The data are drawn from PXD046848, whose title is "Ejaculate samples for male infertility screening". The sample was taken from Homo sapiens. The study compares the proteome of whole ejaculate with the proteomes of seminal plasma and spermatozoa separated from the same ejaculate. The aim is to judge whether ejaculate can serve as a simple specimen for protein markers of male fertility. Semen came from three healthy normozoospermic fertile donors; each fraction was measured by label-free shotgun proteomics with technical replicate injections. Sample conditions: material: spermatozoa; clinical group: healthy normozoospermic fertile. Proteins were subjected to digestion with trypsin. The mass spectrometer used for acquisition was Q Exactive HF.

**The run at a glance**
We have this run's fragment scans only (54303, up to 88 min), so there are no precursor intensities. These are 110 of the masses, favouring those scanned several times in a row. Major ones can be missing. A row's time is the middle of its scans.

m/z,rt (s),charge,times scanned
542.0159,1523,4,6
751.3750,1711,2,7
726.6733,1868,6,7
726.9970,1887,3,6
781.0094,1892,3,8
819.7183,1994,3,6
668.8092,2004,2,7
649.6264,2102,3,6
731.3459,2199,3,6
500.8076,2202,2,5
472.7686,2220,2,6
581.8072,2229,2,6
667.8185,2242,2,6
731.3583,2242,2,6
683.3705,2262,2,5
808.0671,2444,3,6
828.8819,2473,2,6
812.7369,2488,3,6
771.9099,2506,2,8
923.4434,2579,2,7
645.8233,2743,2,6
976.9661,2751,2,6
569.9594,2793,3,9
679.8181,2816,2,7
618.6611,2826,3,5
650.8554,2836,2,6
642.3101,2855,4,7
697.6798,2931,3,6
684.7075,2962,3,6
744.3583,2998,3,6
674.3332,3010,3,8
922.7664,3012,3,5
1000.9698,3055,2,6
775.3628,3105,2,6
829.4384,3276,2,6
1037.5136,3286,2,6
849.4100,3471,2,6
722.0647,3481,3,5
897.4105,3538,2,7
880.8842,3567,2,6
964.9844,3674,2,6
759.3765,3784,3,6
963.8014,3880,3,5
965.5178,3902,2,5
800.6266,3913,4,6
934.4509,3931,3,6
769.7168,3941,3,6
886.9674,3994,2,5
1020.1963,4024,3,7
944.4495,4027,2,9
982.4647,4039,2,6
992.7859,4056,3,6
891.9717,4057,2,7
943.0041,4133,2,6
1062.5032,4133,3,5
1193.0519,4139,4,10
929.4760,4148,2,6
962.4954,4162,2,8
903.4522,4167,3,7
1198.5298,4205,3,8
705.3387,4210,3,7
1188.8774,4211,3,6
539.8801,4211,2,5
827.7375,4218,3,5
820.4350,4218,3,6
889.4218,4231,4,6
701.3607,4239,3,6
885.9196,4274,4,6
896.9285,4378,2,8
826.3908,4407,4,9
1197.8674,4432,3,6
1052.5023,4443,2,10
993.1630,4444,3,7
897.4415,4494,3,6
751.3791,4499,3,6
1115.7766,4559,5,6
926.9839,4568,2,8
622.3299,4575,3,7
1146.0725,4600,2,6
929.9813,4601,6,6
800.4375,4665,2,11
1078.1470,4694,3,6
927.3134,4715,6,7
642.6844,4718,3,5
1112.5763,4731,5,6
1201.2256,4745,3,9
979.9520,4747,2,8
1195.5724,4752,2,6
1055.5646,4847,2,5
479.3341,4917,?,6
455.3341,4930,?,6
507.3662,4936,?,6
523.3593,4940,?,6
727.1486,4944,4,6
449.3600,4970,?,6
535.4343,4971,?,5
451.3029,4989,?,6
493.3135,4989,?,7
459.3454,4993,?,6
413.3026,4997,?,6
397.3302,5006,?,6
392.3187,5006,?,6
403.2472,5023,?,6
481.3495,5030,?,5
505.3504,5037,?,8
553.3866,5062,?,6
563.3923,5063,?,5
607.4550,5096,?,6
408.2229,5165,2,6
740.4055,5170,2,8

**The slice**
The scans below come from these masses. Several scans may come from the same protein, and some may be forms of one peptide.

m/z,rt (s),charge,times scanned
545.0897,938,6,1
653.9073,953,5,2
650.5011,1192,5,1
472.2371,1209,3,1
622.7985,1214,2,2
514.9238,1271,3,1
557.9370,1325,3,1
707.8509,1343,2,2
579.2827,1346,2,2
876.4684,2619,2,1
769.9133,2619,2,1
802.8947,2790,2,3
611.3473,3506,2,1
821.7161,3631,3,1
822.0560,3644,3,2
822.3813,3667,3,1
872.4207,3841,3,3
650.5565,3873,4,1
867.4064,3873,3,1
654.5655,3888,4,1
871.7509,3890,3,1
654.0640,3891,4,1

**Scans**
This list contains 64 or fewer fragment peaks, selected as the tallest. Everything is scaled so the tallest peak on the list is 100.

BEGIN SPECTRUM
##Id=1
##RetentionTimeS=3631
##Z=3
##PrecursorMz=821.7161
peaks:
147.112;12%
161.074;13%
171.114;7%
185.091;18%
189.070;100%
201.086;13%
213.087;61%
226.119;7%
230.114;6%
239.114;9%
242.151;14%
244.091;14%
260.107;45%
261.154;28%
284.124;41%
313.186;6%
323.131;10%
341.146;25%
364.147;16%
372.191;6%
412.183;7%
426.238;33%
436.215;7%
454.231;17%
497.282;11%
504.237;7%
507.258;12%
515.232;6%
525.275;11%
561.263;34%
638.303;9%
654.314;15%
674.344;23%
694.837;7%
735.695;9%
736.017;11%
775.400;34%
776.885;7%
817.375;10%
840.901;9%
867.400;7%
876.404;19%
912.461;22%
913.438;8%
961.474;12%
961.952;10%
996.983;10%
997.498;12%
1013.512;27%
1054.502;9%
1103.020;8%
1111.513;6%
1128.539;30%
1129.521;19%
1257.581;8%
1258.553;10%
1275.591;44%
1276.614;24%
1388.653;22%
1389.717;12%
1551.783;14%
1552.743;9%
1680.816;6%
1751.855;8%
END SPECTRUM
Peak labels: -
Candidate: unknown

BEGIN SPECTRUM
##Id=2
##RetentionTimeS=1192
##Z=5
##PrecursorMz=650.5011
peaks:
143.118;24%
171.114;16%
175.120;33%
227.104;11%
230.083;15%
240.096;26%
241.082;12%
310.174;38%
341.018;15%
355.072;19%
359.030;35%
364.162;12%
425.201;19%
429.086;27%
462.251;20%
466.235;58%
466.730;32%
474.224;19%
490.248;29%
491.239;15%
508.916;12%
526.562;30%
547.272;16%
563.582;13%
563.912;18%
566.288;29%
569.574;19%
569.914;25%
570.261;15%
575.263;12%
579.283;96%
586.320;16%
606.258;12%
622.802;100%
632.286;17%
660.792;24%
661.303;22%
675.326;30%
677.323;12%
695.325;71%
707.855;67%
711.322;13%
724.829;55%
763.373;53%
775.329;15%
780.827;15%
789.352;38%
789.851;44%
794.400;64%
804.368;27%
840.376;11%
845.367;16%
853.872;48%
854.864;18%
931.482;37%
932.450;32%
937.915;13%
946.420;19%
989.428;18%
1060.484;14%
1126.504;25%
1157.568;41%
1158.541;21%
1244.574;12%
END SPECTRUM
Peak labels: 143.118 internal GL-CO, 171.114 internal GL, 175.120 y1, 227.104 internal PE, 240.096 b2, 364.162 internal PEH, 466.235 y7²⁺, 490.248 b4, 526.562 b14³⁺, 547.272 b5, 566.288 y4, 569.574 b15³⁺, 569.914 b15³⁺ M+1, 579.283 y9²⁺, 622.802 y10²⁺, 632.286 b11²⁺, 660.792 b12²⁺, 675.326 b6, 677.323 y5-H2O, 695.325 y5, 707.855 y12²⁺, 724.829 b13²⁺, 763.373 y13-NH3²⁺, 780.827 b14-NH3²⁺, 789.352 b14²⁺, 789.851 b14²⁺ M+1, 794.400 y6, 804.368 b7, 845.367 b15-NH3²⁺, 853.872 b15²⁺, 946.420 b17²⁺, 989.428 b9, 1126.504 b10, 1157.568 y9, 1244.574 y10
Candidate: [-17.0265]-QQLHGQEQGHHGQEEQGLSPEHVEVYER, probability 0.99
Source protein: Protamine-2 (PRM2, P04554)

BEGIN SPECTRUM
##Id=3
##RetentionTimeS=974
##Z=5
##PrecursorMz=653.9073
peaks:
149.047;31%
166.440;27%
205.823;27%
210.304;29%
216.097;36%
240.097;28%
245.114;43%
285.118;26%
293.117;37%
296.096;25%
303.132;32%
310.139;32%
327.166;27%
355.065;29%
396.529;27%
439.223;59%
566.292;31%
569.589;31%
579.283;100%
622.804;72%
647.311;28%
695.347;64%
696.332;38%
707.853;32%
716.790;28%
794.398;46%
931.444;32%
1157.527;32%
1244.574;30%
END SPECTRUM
Compared with scan 2, this peptide measures about 17.03 Da heavier. The peaks in common include that scan's y4, y6, y9²⁺, y10, y10²⁺ and y12²⁺.
Peak labels: 240.097 b2-NH3, 566.292 y4, 579.283 y9²⁺, 622.804 y10²⁺, 695.347 y5, 707.853 y12²⁺, 794.398 y6, 931.444 b8-H2O, 1244.574 y10
Candidate: QQLHGQEQGHHGQEEQGLSPEHVEVYER, probability 0.60
Source protein: Protamine-2 (PRM2, P04554), if the peptide is right

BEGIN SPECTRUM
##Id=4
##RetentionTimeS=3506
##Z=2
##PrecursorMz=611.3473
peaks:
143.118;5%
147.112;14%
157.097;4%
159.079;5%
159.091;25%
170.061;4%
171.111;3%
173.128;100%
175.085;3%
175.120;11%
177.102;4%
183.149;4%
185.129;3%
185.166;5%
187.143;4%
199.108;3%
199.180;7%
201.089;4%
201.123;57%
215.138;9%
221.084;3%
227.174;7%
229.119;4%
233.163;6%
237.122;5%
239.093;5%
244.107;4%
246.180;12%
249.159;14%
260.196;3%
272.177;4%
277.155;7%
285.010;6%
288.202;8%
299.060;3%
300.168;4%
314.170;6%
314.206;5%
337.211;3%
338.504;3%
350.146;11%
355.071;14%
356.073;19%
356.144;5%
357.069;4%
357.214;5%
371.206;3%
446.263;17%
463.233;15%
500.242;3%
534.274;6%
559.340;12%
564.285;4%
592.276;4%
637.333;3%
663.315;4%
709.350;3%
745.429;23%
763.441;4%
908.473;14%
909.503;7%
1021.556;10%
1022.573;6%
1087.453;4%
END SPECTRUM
Peak labels: 147.112 y1, 159.091 imm. W, 173.128 a2, 185.129 internal LA, 201.123 b2, 229.119 internal EV, 246.180 y2, 249.159 internal IY-CO, 272.177 internal WL-CO, 277.155 internal IY, 300.168 internal WL, 314.170 internal LAE, 314.206 b3, 350.146 internal YW, 357.214 y3-H2O, 371.206 internal WLA, 446.263 y4, 463.233 internal IYW, 559.340 y5, 745.429 y6, 908.473 y7, 1021.556 y8
Candidate: TVIYWLAEVK, probability 0.99
Source protein: Bis(5'-nucleosyl)-tetraphosphatase [asymmetrical] (NUDT2, P50583)

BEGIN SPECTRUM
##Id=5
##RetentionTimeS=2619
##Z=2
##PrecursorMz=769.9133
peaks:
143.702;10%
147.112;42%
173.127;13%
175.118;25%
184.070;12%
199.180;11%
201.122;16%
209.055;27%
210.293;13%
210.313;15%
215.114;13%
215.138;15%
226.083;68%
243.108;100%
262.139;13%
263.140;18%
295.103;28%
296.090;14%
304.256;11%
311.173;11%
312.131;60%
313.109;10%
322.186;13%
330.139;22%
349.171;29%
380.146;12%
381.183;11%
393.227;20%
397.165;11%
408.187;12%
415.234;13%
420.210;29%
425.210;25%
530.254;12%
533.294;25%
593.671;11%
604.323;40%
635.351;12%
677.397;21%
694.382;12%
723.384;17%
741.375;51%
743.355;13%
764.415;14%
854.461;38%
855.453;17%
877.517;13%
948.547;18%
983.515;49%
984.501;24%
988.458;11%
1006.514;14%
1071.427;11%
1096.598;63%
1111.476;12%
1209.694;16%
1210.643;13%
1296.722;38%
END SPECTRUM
Peak labels: 147.112 y1, 173.127 internal SL-CO, 201.122 internal SL, 215.114 a2, 226.083 b2-NH3, 243.108 b2, 262.139 y2, 312.131 b3-H2O, 313.109 b3-NH3, 322.186 internal LHA, 330.139 b3, 349.171 y3, 393.227 internal HALA, 420.210 y4, 425.210 b4-H2O, 533.294 y5, 604.323 y6, 723.384 y7-H2O, 741.375 y7, 854.461 y8, 983.515 y9, 1006.514 b9, 1096.598 y10, 1209.694 y11, 1296.722 y12
Candidate: NQSLLELHALASDK, probability 0.99
Source protein: Ferritin, mitochondrial (FTMT, Q8N4E7)

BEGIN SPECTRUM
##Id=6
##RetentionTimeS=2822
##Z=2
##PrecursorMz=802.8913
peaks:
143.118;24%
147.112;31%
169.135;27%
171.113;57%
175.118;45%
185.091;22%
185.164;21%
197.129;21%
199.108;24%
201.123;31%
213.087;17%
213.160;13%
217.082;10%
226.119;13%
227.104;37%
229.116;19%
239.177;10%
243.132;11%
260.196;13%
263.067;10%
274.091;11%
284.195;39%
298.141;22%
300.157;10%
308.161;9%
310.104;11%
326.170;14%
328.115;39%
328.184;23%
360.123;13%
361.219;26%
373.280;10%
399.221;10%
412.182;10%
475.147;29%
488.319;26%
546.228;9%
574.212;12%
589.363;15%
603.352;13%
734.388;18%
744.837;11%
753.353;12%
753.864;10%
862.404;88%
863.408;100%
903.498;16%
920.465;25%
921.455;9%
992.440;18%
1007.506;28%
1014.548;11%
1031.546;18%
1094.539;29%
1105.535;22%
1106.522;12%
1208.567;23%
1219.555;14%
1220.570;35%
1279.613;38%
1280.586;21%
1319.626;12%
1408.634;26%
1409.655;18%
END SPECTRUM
Peak labels: 169.135 a2, 175.118 y1, 197.129 b2, 298.141 internal PEA, 308.161 b3-H2O, 326.170 b3, 412.182 internal PEAN, 488.319 y4, 603.352 y5, 734.388 y6, 744.837 y13-NH3²⁺, 753.353 y13²⁺, 920.465 y7, 1007.506 y8, 1094.539 y9, 1208.567 y10, 1279.613 y11, 1408.634 y12
Candidate: VPEANSSWMDTVIR, probability 0.99
Source protein: Dihydrolipoyllysine-residue acetyltransferase component of pyruvate dehydrogenase complex, mitochondrial (DLAT, P10515)
Apparently also in the isolation window: AVLVDLEPGTMDSVR (2+), giving 171.113 b2, 284.195 b3, 361.219 y3, 862.404 y8, 1219.555 y11

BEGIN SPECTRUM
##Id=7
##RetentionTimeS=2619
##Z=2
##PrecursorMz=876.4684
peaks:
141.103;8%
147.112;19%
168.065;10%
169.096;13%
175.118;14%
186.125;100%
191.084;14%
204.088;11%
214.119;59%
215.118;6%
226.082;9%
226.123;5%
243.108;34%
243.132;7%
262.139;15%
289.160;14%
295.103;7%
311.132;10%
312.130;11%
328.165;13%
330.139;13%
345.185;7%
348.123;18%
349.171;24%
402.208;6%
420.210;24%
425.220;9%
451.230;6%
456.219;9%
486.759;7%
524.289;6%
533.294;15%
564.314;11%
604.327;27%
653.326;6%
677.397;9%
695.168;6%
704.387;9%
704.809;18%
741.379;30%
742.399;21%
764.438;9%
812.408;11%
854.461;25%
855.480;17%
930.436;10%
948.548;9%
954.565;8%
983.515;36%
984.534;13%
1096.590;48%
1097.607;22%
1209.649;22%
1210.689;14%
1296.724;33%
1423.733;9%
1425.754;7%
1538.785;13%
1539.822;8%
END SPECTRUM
Against scan 5, this peptide measures about 213.11 Da heavier. Recurring here: that scan's y4, y5, y6, y7, y8, y9, y10 and y12. Moved by the same mass: that scan's b2 to 456.219 (b4 here).
Peak labels: 147.112 y1, 186.125 a2, 214.119 b2, 243.108 internal NQ, 243.132 internal LE, 262.139 y2, 311.132 b3-NH3, 312.130 internal NQS-H2O, 328.165 b3, 330.139 internal NQS, 349.171 y3, 420.210 y4, 451.230 internal ELHA, 456.219 b4, 533.294 y5, 604.327 y6, 704.387 y13-NH3²⁺, 741.379 y7, 854.461 y8, 983.515 y9, 1096.590 y10, 1296.724 y12
Candidate: NVNQSLLELHALASDK, probability 0.99
Source protein: Ferritin, mitochondrial (FTMT, Q8N4E7)

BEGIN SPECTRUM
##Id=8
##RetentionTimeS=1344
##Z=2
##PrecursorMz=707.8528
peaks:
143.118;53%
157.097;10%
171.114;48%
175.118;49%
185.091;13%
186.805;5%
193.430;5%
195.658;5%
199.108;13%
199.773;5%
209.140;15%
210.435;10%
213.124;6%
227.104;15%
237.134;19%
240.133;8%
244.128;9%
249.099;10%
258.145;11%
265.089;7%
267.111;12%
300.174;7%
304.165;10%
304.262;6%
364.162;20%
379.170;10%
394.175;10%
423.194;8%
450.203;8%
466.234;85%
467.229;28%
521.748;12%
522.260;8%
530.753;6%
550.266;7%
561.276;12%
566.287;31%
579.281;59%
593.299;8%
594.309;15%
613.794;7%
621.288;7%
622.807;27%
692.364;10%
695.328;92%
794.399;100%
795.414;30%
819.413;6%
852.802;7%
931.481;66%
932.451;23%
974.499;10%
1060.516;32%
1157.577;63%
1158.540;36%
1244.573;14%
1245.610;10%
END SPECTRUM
Compared with scan 2, the neutral mass is about 1833.78 Da lighter. Shared peaks include that scan's y4, y5, y6, y7²⁺, y9, y9²⁺, y10 and y10²⁺.
Peak labels: 143.118 a2, 157.097 internal SP-CO, 171.114 b2, 175.118 y1, 185.091 internal SP, 199.108 internal PE-CO, 209.140 internal HV-CO, 227.104 internal PE, 237.134 internal HV, 240.133 b3-H2O, 258.145 b3, 304.165 y2, 364.162 internal PEH, 450.203 y3-NH3, 466.234 y7²⁺, 467.229 y3, 521.748 y8-H2O²⁺, 530.753 y8²⁺, 566.287 y4, 579.281 y9²⁺, 593.299 a6, 613.794 y10-H2O²⁺, 621.288 b6, 622.807 y10²⁺, 695.328 y5, 794.399 y6, 931.481 y7, 1060.516 y8, 1157.577 y9, 1244.573 y10
Candidate: GLSPEHVEVYER, probability 0.99
Source protein: Protamine-2 (PRM2, P04554)

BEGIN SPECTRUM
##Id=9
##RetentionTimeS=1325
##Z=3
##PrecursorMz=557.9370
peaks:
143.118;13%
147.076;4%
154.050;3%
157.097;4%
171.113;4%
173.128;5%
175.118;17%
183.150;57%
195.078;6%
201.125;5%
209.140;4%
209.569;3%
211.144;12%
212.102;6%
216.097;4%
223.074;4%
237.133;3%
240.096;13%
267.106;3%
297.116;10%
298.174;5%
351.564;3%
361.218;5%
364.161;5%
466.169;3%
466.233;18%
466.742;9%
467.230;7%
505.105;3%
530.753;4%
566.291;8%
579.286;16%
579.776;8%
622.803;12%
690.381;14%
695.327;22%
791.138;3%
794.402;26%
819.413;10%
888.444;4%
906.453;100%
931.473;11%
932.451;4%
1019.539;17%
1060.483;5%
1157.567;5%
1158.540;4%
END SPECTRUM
Relative to scan 8, this peptide measures about 257.10 Da heavier. Recurring here: scan 8's y5, y6, y7, y7²⁺, y8²⁺, y9, y9²⁺ and y10²⁺.
Peak labels: 175.118 y1, 240.096 b2-H2O, 297.116 b3-H2O, 298.174 internal LSP, 364.161 internal PEH, 466.233 y7²⁺, 467.230 y3, 530.753 y8²⁺, 566.291 y4, 579.286 y9²⁺, 622.803 y10²⁺, 695.327 y5, 794.402 y6, 931.473 y7, 1157.567 y9
Candidate: EQGLSPEHVEVYER, probability 0.99
Source protein: Protamine-2 (PRM2, P04554)

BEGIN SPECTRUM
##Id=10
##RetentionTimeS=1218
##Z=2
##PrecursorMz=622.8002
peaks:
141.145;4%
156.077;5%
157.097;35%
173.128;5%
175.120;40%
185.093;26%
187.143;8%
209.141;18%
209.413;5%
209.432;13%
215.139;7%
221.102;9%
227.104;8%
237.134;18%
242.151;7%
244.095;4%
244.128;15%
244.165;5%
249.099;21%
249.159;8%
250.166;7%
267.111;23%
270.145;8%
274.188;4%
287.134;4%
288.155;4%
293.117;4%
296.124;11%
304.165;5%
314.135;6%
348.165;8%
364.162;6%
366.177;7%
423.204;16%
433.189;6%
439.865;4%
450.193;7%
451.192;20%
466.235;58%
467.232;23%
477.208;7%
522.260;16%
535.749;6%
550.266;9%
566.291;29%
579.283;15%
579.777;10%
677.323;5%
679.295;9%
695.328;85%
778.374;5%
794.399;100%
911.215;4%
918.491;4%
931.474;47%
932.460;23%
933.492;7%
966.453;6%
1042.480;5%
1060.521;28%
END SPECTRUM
Compared with scan 8, this peptide measures about 170.11 Da lighter. Recurring here: that scan's y3, y4, y5, y6, y7, y7²⁺, y8 and y9²⁺. Moved by the same mass: scan 8's b6 to 451.192 (b4 here).
Peak labels: 157.097 a2, 175.120 y1, 185.093 b2, 209.141 internal HV-CO, 227.104 internal PE, 237.134 internal HV, 249.099 internal EH-H2O, 267.111 internal EH, 287.134 y2-NH3, 296.124 b3-H2O, 304.165 y2, 314.135 b3, 348.165 y5²⁺, 364.162 internal PEH, 366.177 internal EHV, 433.189 b4-H2O, 450.193 y3-NH3, 451.192 b4, 466.235 y7²⁺, 467.232 y3, 535.749 b9²⁺, 550.266 b5, 566.291 y4, 579.283 y9²⁺, 677.323 y5-H2O, 679.295 b6, 695.328 y5, 778.374 b7, 794.399 y6, 931.474 y7, 1042.480 y8-H2O, 1060.521 y8
Candidate: SPEHVEVYER, probability 0.99
Source protein: Protamine-2 (PRM2, P04554)

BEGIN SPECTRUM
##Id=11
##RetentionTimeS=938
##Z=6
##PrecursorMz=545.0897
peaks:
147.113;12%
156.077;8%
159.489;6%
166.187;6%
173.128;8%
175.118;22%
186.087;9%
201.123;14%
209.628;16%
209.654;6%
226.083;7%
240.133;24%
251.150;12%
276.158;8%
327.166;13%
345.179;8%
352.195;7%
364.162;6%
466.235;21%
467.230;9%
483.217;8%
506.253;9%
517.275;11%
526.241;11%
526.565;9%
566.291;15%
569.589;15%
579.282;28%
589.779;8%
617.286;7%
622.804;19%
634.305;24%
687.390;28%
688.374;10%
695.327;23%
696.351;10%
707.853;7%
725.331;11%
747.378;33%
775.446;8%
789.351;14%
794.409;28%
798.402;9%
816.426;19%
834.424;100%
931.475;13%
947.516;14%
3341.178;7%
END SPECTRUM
Relative to scan 2, the neutral mass is about 17.03 Da heavier. Recurring here: that scan's y1, y4, y5, y6, y7²⁺, y9²⁺, y10²⁺ and y12²⁺.
Peak labels: 175.118 y1, 352.195 b3-H2O, 364.162 internal PEH, 466.235 y7²⁺, 467.230 y3, 566.291 y4, 579.282 y9²⁺, 622.804 y10²⁺, 695.327 y5, 707.853 y12²⁺, 789.351 b14-NH3²⁺, 794.409 y6, 931.475 y7
Candidate: QQLHGQEQGHHGQEEQGLSPEHVEVYER, probability 0.90
Source protein: Protamine-2 (PRM2, P04554)

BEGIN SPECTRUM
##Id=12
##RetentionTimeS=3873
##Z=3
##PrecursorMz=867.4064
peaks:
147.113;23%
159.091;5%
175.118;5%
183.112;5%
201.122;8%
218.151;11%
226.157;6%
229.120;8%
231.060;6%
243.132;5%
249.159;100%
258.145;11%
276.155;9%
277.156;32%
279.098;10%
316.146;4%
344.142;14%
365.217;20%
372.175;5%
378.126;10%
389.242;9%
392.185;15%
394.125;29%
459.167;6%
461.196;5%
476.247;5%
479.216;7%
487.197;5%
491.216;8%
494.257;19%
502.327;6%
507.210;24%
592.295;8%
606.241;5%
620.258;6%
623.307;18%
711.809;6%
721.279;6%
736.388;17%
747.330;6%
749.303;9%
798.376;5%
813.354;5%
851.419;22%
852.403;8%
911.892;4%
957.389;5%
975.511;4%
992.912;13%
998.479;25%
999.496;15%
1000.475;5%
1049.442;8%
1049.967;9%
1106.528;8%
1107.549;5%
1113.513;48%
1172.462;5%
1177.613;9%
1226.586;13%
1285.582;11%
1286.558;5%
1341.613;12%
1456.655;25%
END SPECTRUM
Peak labels: 147.113 y1, 159.091 imm. W, 226.157 b2, 258.145 y2-H2O, 276.155 y2, 389.242 y3, 502.327 y4, 711.809 b12²⁺, 747.330 b13²⁺, 957.389 b16²⁺, 975.511 y8, 992.912 b17²⁺, 1049.442 b18²⁺, 1049.967 y18-H2O²⁺, 1172.462 b10, 1177.613 y10, 1285.582 b11
Candidate: KPEQDDWESGLHAMEC[+57.0215]ALLLEK picked at isotope +1, probability 0.99
Source protein: Ferritin, mitochondrial (FTMT, Q8N4E7)

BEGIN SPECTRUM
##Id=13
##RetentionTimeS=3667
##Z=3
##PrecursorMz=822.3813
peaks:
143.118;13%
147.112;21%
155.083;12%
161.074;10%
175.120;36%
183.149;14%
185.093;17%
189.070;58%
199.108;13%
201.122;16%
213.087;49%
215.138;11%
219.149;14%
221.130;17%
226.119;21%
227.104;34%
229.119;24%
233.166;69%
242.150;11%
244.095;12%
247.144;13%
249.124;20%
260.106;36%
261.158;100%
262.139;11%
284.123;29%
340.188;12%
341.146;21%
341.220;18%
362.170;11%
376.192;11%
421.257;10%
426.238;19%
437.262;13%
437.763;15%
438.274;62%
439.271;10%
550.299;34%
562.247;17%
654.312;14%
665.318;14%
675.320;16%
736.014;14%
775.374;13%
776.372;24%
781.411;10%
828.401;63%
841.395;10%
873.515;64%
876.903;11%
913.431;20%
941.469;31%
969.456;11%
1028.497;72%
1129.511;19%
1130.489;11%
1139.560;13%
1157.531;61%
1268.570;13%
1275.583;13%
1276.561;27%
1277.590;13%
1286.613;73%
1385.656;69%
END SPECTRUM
Peak labels: 147.112 y1, 161.074 a2, 189.070 b2, 260.106 b3, 262.139 y2, 562.247 y5, 675.320 y6, 736.014 y20³⁺, 776.372 y7, 841.395 y14²⁺, 876.903 y15²⁺, 913.431 y8, 1129.511 y10, 1276.561 y11
Candidate: MGAPDAGLAEYLFDTHTLGNEN[+0.9840]K, probability 0.70; else MGAPDAGLAEYLFDTHTLGN[+0.9840]ENK, probability 0.25
Source protein: Ferritin, mitochondrial (FTMT, Q8N4E7)

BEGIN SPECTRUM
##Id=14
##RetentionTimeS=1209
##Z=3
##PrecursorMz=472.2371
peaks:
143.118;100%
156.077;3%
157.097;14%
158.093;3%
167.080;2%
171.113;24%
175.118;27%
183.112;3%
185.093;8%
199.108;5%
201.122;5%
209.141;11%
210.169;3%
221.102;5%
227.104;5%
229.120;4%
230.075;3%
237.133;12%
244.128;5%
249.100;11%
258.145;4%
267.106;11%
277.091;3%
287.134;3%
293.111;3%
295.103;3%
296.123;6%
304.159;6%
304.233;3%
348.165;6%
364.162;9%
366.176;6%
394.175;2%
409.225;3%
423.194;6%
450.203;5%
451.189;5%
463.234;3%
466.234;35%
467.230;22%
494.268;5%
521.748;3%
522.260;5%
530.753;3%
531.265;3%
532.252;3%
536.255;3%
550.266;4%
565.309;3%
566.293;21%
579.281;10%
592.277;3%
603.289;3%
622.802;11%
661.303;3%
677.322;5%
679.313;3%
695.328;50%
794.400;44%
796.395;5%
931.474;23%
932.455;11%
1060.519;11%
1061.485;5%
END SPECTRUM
The same neutral mass as scan 8, in a different charge state, but 2 min earlier. Shared peaks include scan 8's y5, y6, y7, y7²⁺, y8, y8²⁺, y9²⁺ and y10²⁺.
Peak labels: 143.118 a2, 157.097 internal SP-CO, 158.093 y1-NH3, 167.080 internal SP-H2O, 171.113 b2, 175.118 y1, 183.112 internal LS-H2O, 185.093 internal SP, 199.108 internal PE-CO, 201.122 internal LS, 209.141 internal HV-CO, 227.104 internal PE, 229.120 internal VE, 237.133 internal HV, 249.100 internal EH-H2O, 258.145 b3, 267.106 internal EH, 287.134 y2-NH3, 293.111 internal YE, 304.159 y2, 348.165 y5²⁺, 364.162 internal PEH, 366.176 internal EHV, 450.203 y3-NH3, 451.189 internal SPEH, 466.234 y7²⁺, 467.230 y3, 521.748 y8-H2O²⁺, 530.753 y8²⁺, 566.293 y4, 579.281 y9²⁺, 603.289 b6-H2O, 622.802 y10²⁺, 677.322 y5-H2O, 695.328 y5, 794.400 y6, 931.474 y7, 1060.519 y8
Candidate: GLSPEHVEVYER, probability 0.99
Source protein: Protamine-2 (PRM2, P04554)

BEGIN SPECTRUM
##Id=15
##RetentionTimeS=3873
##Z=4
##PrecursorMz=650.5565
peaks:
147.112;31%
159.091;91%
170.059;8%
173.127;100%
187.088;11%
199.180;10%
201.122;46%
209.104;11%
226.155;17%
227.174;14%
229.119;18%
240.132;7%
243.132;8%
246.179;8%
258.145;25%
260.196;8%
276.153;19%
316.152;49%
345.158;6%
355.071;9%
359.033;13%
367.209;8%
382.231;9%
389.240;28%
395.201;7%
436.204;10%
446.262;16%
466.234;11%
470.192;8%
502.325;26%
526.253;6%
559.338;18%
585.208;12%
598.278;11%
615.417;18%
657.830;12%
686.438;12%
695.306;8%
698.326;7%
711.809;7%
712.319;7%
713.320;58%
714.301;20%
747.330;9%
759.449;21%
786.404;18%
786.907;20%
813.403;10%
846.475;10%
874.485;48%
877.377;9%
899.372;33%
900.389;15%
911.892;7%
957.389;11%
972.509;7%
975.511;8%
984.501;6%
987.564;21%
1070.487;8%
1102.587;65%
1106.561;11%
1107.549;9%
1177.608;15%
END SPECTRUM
Peak labels: 147.112 y1, 159.091 imm. W, 199.180 internal LL-CO, 209.104 internal HA, 226.155 b2, 227.174 internal LL, 243.132 internal LE, 258.145 y2-H2O, 276.153 y2, 345.158 internal C[+57.0215]AL, 389.240 y3, 395.201 internal SGLH, 466.234 b4-NH3, 502.325 y4, 598.278 b5, 615.417 y5, 657.830 y11²⁺, 686.438 y6, 695.306 b6-H2O, 711.809 b12²⁺, 713.320 b6, 747.330 b13²⁺, 786.404 y14²⁺, 786.907 y14²⁺ M+1, 846.475 y7, 877.377 b15²⁺, 899.372 b7, 957.389 b16²⁺, 975.511 y8, 1106.561 y9, 1177.608 y10
Candidate: KPEQDDWESGLHAMEC[+57.0215]ALLLEK, probability 0.90
Source protein: Ferritin, mitochondrial (FTMT, Q8N4E7)

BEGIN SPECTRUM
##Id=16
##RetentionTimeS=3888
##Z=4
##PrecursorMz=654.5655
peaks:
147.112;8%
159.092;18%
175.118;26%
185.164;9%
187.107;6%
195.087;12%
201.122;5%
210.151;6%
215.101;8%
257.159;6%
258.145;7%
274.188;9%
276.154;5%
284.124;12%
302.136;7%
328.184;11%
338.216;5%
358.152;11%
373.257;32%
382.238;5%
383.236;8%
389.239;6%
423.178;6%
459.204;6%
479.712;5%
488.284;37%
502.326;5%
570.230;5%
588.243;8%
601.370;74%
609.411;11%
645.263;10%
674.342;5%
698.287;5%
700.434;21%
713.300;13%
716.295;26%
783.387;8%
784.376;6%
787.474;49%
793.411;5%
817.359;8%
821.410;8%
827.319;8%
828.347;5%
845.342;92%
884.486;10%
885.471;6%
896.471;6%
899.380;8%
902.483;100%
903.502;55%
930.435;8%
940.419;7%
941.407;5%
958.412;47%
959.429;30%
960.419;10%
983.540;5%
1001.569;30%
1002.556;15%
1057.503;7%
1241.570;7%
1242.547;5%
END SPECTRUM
Relative to scan 15, this peptide measures about 16.04 Da heavier. The peaks in common include that scan's b7, y1, y2, y3 and y4.
Peak labels: 147.112 y1, 159.092 imm. W, 258.145 y2-H2O, 276.154 y2, 389.239 y3, 502.326 y4, 713.300 b6, 899.380 b7
Candidate: KPEQDDWESGLHAM[+15.9949]EC[+57.0215]ALLLEK, probability 0.90
Source protein: Ferritin, mitochondrial (FTMT, Q8N4E7)
Apparently also in the isolation window: GHYTEGAELVDSVLDVVR (3+), giving 175.118 y1, 195.087 b2, 274.188 y2, 358.152 b3, 373.257 y3, 488.284 y4, 645.263 b6, 700.434 y6, 716.295 b7, 845.342 b8

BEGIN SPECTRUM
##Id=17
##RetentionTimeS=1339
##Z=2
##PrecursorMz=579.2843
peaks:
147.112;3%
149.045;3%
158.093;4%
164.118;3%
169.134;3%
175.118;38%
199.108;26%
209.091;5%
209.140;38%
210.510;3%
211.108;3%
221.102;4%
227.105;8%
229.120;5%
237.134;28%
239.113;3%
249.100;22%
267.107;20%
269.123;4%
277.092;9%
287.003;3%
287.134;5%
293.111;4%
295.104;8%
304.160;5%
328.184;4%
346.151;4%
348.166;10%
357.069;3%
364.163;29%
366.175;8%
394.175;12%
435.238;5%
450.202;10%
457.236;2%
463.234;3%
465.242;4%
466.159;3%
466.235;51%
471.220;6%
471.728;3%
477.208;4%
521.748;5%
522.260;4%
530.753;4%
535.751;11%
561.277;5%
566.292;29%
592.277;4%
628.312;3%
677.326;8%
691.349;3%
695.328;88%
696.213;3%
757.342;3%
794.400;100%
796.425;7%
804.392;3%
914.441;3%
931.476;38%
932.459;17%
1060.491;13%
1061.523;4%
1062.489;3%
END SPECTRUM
Relative to scan 10, the neutral mass is about 87.03 Da lighter. Recurring here: that scan's y1, y2, y4, y5, y5²⁺, y6, y7 and y7²⁺. Moved by the same mass: scan 10's b3 to 227.105 (b2 here), b4 to 364.163 (b3 here), b5 to 463.234 (b4 here), b6 to 592.277 (b5 here), b7 to 691.349 (b6 here).
Peak labels: 158.093 y1-NH3, 175.118 y1, 199.108 a2, 209.091 b2-H2O, 209.140 internal HV-CO, 211.108 internal VE-H2O, 227.105 b2, 229.120 internal VE, 237.134 internal HV, 239.113 internal EH-CO, 249.100 internal EH-H2O, 267.107 internal EH, 287.134 y2-NH3, 293.111 internal YE, 304.160 y2, 328.184 internal VEV, 346.151 b3-H2O, 348.166 y5²⁺, 364.163 b3, 366.175 internal EHV, 450.202 y3-NH3, 457.236 y7-H2O²⁺, 463.234 b4, 465.242 internal HVEV, 466.235 y7²⁺, 521.748 y8-H2O²⁺, 530.753 y8²⁺, 566.292 y4, 592.277 b5, 677.326 y5-H2O, 691.349 b6, 695.328 y5, 794.400 y6, 914.441 y7-NH3, 931.476 y7, 1060.491 y8
Candidate: PEHVEVYER, probability 0.99
Source protein: Protamine-2 (PRM2, P04554)

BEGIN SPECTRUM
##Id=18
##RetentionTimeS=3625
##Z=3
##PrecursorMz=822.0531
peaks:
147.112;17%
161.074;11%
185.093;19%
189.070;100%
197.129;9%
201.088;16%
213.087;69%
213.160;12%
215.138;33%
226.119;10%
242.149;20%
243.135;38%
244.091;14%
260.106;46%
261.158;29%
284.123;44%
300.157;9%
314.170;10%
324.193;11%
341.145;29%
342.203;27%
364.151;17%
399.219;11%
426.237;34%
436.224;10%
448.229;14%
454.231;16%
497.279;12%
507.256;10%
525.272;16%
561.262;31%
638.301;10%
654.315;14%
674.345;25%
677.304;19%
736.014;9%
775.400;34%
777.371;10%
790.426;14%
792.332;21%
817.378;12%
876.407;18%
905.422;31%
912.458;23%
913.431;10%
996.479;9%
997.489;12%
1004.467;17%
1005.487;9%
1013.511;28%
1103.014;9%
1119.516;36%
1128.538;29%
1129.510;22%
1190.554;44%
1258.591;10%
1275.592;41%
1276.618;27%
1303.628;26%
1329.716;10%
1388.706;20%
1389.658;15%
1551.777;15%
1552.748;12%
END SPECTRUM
Peak labels: 147.112 y1, 161.074 a2, 189.070 b2, 226.119 internal GAP, 242.149 internal AGL, 244.091 internal DAG, 260.106 b3, 261.158 y2, 284.123 internal APD, 314.170 internal LAE, 341.145 internal GAPD, 364.151 internal AEY, 454.231 internal PDAGL, 507.256 y9²⁺, 561.262 y5, 638.301 y11²⁺, 674.345 y6, 775.400 y7, 876.407 y15²⁺, 912.458 y8, 996.479 y9-NH3, 1013.511 y9, 1103.014 y20²⁺, 1128.538 y10, 1258.591 y11-NH3, 1275.592 y11, 1388.706 y12
Candidate: MGAPDAGLAEYLFDTHTLGNENK, probability 0.99
Source protein: Ferritin, mitochondrial (FTMT, Q8N4E7)

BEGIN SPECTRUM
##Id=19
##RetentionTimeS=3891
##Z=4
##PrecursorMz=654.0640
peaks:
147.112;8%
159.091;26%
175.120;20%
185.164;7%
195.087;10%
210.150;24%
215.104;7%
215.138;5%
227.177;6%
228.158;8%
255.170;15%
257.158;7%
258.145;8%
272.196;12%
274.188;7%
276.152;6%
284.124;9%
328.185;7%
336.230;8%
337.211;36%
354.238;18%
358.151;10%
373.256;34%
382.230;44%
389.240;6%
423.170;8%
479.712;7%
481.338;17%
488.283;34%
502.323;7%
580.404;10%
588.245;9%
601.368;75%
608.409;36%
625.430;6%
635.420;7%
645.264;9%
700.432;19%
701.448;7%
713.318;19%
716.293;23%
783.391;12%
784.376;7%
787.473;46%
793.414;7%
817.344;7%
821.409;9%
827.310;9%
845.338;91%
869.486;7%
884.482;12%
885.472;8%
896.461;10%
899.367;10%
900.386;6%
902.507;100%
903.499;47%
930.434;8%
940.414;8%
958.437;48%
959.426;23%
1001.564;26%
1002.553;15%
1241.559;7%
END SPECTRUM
Peak labels: 147.112 y1, 159.091 imm. W, 258.145 y2-H2O, 276.152 y2, 389.240 y3, 502.323 y4, 713.318 b6, 793.414 y14²⁺
Candidate: KPEQDDWESGLHAMEC[+71.0371]ALLLEK, probability 0.30
Source protein: Ferritin, mitochondrial (FTMT, Q8N4E7), if the peptide is right

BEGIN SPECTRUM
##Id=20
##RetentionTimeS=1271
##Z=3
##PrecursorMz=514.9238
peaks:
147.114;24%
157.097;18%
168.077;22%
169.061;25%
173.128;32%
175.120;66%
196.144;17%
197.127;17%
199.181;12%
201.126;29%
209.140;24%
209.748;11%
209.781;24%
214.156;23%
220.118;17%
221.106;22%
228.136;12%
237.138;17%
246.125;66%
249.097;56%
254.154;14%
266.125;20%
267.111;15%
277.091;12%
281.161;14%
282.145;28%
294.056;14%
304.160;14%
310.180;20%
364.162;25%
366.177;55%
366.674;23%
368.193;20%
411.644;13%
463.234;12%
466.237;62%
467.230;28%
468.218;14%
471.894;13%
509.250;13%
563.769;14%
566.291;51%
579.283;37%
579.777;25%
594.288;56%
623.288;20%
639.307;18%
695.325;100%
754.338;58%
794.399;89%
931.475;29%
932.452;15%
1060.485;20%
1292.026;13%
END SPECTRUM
Relative to scan 8, this peptide measures about 128.06 Da heavier. Recurring here: scan 8's y2, y3, y4, y5, y6, y7, y7²⁺ and y9²⁺.
Peak labels: 168.077 b2-H2O, 169.061 b2-NH3, 175.120 y1, 281.161 b3-H2O, 282.145 b3-NH3, 304.160 y2, 364.162 internal PEH, 366.177 b7-H2O²⁺, 366.674 b7-NH3²⁺, 368.193 b4-H2O, 466.237 y7²⁺, 467.230 y3, 509.250 precursor-NH3³⁺, 566.291 y4, 579.283 y9²⁺, 594.288 b6-H2O, 695.325 y5, 794.399 y6, 931.475 y7, 1060.485 y8
Candidate: QGLSPEHVEVYER, probability 0.99
Source protein: Protamine-2 (PRM2, P04554)

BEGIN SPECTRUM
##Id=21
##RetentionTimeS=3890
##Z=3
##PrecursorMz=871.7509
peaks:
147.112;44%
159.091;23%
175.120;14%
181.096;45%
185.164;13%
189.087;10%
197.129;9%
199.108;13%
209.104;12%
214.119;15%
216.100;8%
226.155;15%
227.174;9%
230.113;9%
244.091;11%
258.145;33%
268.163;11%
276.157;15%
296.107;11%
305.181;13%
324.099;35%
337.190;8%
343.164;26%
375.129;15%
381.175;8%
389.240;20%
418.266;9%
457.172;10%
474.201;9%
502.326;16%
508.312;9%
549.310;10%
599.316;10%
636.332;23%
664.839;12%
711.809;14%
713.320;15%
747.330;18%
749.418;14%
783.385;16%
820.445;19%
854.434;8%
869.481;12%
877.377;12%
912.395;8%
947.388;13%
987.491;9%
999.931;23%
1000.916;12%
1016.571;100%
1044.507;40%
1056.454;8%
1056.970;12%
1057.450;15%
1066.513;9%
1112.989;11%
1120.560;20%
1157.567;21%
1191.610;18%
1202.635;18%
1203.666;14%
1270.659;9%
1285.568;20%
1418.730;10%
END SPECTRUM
Against scan 15, this peptide measures about 14.03 Da heavier. Shared peaks include that scan's b6, b12²⁺, b13²⁺, b15²⁺, y1, y2, y3 and y4. Moved by the same mass, divided by the ion's charge: scan 15's y11²⁺ to 664.839.
Peak labels: 147.112 y1, 159.091 imm. W, 226.155 b2, 258.145 y2-H2O, 276.157 y2, 337.190 b3-H2O, 389.240 y3, 502.326 y4, 664.839 y11²⁺, 711.809 b12²⁺, 713.320 b6, 747.330 b13²⁺, 877.377 b15²⁺, 999.931 b17²⁺, 1056.454 b18²⁺, 1056.970 y18-H2O²⁺, 1112.989 b19²⁺, 1120.560 y9, 1191.610 y10, 1285.568 b11
Candidate: KPEQDDWESGLHAMEC[+71.0371]ALLLEK, probability 0.70
Source protein: Ferritin, mitochondrial (FTMT, Q8N4E7), if the peptide is right

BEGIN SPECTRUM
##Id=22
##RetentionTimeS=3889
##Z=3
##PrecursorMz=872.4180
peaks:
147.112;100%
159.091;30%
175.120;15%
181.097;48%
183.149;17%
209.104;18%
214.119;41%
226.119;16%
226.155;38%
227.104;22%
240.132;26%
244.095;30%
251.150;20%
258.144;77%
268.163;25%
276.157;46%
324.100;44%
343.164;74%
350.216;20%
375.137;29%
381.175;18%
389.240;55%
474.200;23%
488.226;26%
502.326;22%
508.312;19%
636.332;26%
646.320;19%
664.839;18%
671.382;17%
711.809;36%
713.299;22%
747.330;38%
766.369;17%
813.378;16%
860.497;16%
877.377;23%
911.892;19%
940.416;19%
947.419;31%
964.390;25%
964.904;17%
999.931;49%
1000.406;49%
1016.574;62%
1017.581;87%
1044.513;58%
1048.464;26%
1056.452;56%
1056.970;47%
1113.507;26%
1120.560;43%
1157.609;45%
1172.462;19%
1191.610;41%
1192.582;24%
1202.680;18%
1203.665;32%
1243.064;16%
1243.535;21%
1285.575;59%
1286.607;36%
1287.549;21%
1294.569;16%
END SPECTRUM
Same neutral mass as scan 16, at another charge and at about the same time. The peaks in common include scan 16's b6, y1, y2, y3 and y4.
Peak labels: 147.112 y1, 159.091 imm. W, 226.155 b2, 258.144 y2-H2O, 276.157 y2, 389.240 y3, 502.326 y4, 711.809 b12²⁺, 713.299 b6, 747.330 b13²⁺, 1048.464 b18-H2O²⁺, 1285.575 b11
Candidate: KPEQDDWESGLHAM[+15.9949]EC[+57.0215]ALLLEK, probability 0.90
Source protein: Ferritin, mitochondrial (FTMT, Q8N4E7)
Apparently also in the isolation window: VNEMIIGGGMAYTFLK (2+), giving 214.119 b2, 474.200 b4, 508.312 y4, 1044.513 y10, 1157.609 y11

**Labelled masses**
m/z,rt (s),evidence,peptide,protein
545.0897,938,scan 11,QQLHGQEQGHHGQEEQGLSPEHVEVYER,PRM2
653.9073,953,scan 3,QQLHGQEQGHHGQEEQGLSPEHVEVYER (uncertain),"PRM2, if the peptide is right"
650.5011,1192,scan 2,[-17.0265]-QQLHGQEQGHHGQEEQGLSPEHVEVYER,PRM2
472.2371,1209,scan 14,GLSPEHVEVYER,PRM2
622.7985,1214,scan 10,SPEHVEVYER,PRM2
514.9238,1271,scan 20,QGLSPEHVEVYER,PRM2
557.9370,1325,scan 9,EQGLSPEHVEVYER,PRM2
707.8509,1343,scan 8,GLSPEHVEVYER,PRM2
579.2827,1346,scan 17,PEHVEVYER,PRM2
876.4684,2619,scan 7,NVNQSLLELHALASDK,FTMT
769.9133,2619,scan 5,NQSLLELHALASDK,FTMT
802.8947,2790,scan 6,VPEANSSWMDTVIR,DLAT
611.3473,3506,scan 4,TVIYWLAEVK,NUDT2
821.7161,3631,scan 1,unknown,-
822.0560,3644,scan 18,MGAPDAGLAEYLFDTHTLGNENK,FTMT
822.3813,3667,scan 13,MGAPDAGLAEYLFDTHTLGNEN[+0.9840]K (site uncertain),FTMT
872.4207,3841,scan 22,KPEQDDWESGLHAM[+15.9949]EC[+57.0215]ALLLEK,FTMT
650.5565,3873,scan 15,KPEQDDWESGLHAMEC[+57.0215]ALLLEK,FTMT
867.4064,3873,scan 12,KPEQDDWESGLHAMEC[+57.0215]ALLLEK picked at isotope +1,FTMT
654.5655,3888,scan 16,KPEQDDWESGLHAM[+15.9949]EC[+57.0215]ALLLEK,FTMT
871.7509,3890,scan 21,KPEQDDWESGLHAMEC[+71.0371]ALLLEK (uncertain),"FTMT, if the peptide is right"
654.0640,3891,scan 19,KPEQDDWESGLHAMEC[+71.0371]ALLLEK (only a guess),"FTMT, if the peptide is right"

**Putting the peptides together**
- Scans 2, 8, 9, 10, 11, 14, 17 and 20: 6 peptides of Protamine-2 (PRM2, P04554). These scans cover residues 19-46 of its 102 residues. Scan 3 may belong here too.
- Scans 5, 7, 12, 13, 15, 16, 18 and 22: 4 peptides of Ferritin, mitochondrial (FTMT, Q8N4E7). These scans cover residues 147-184 and 218-240 of its 242 residues. Scans 19 and 21 may belong here too.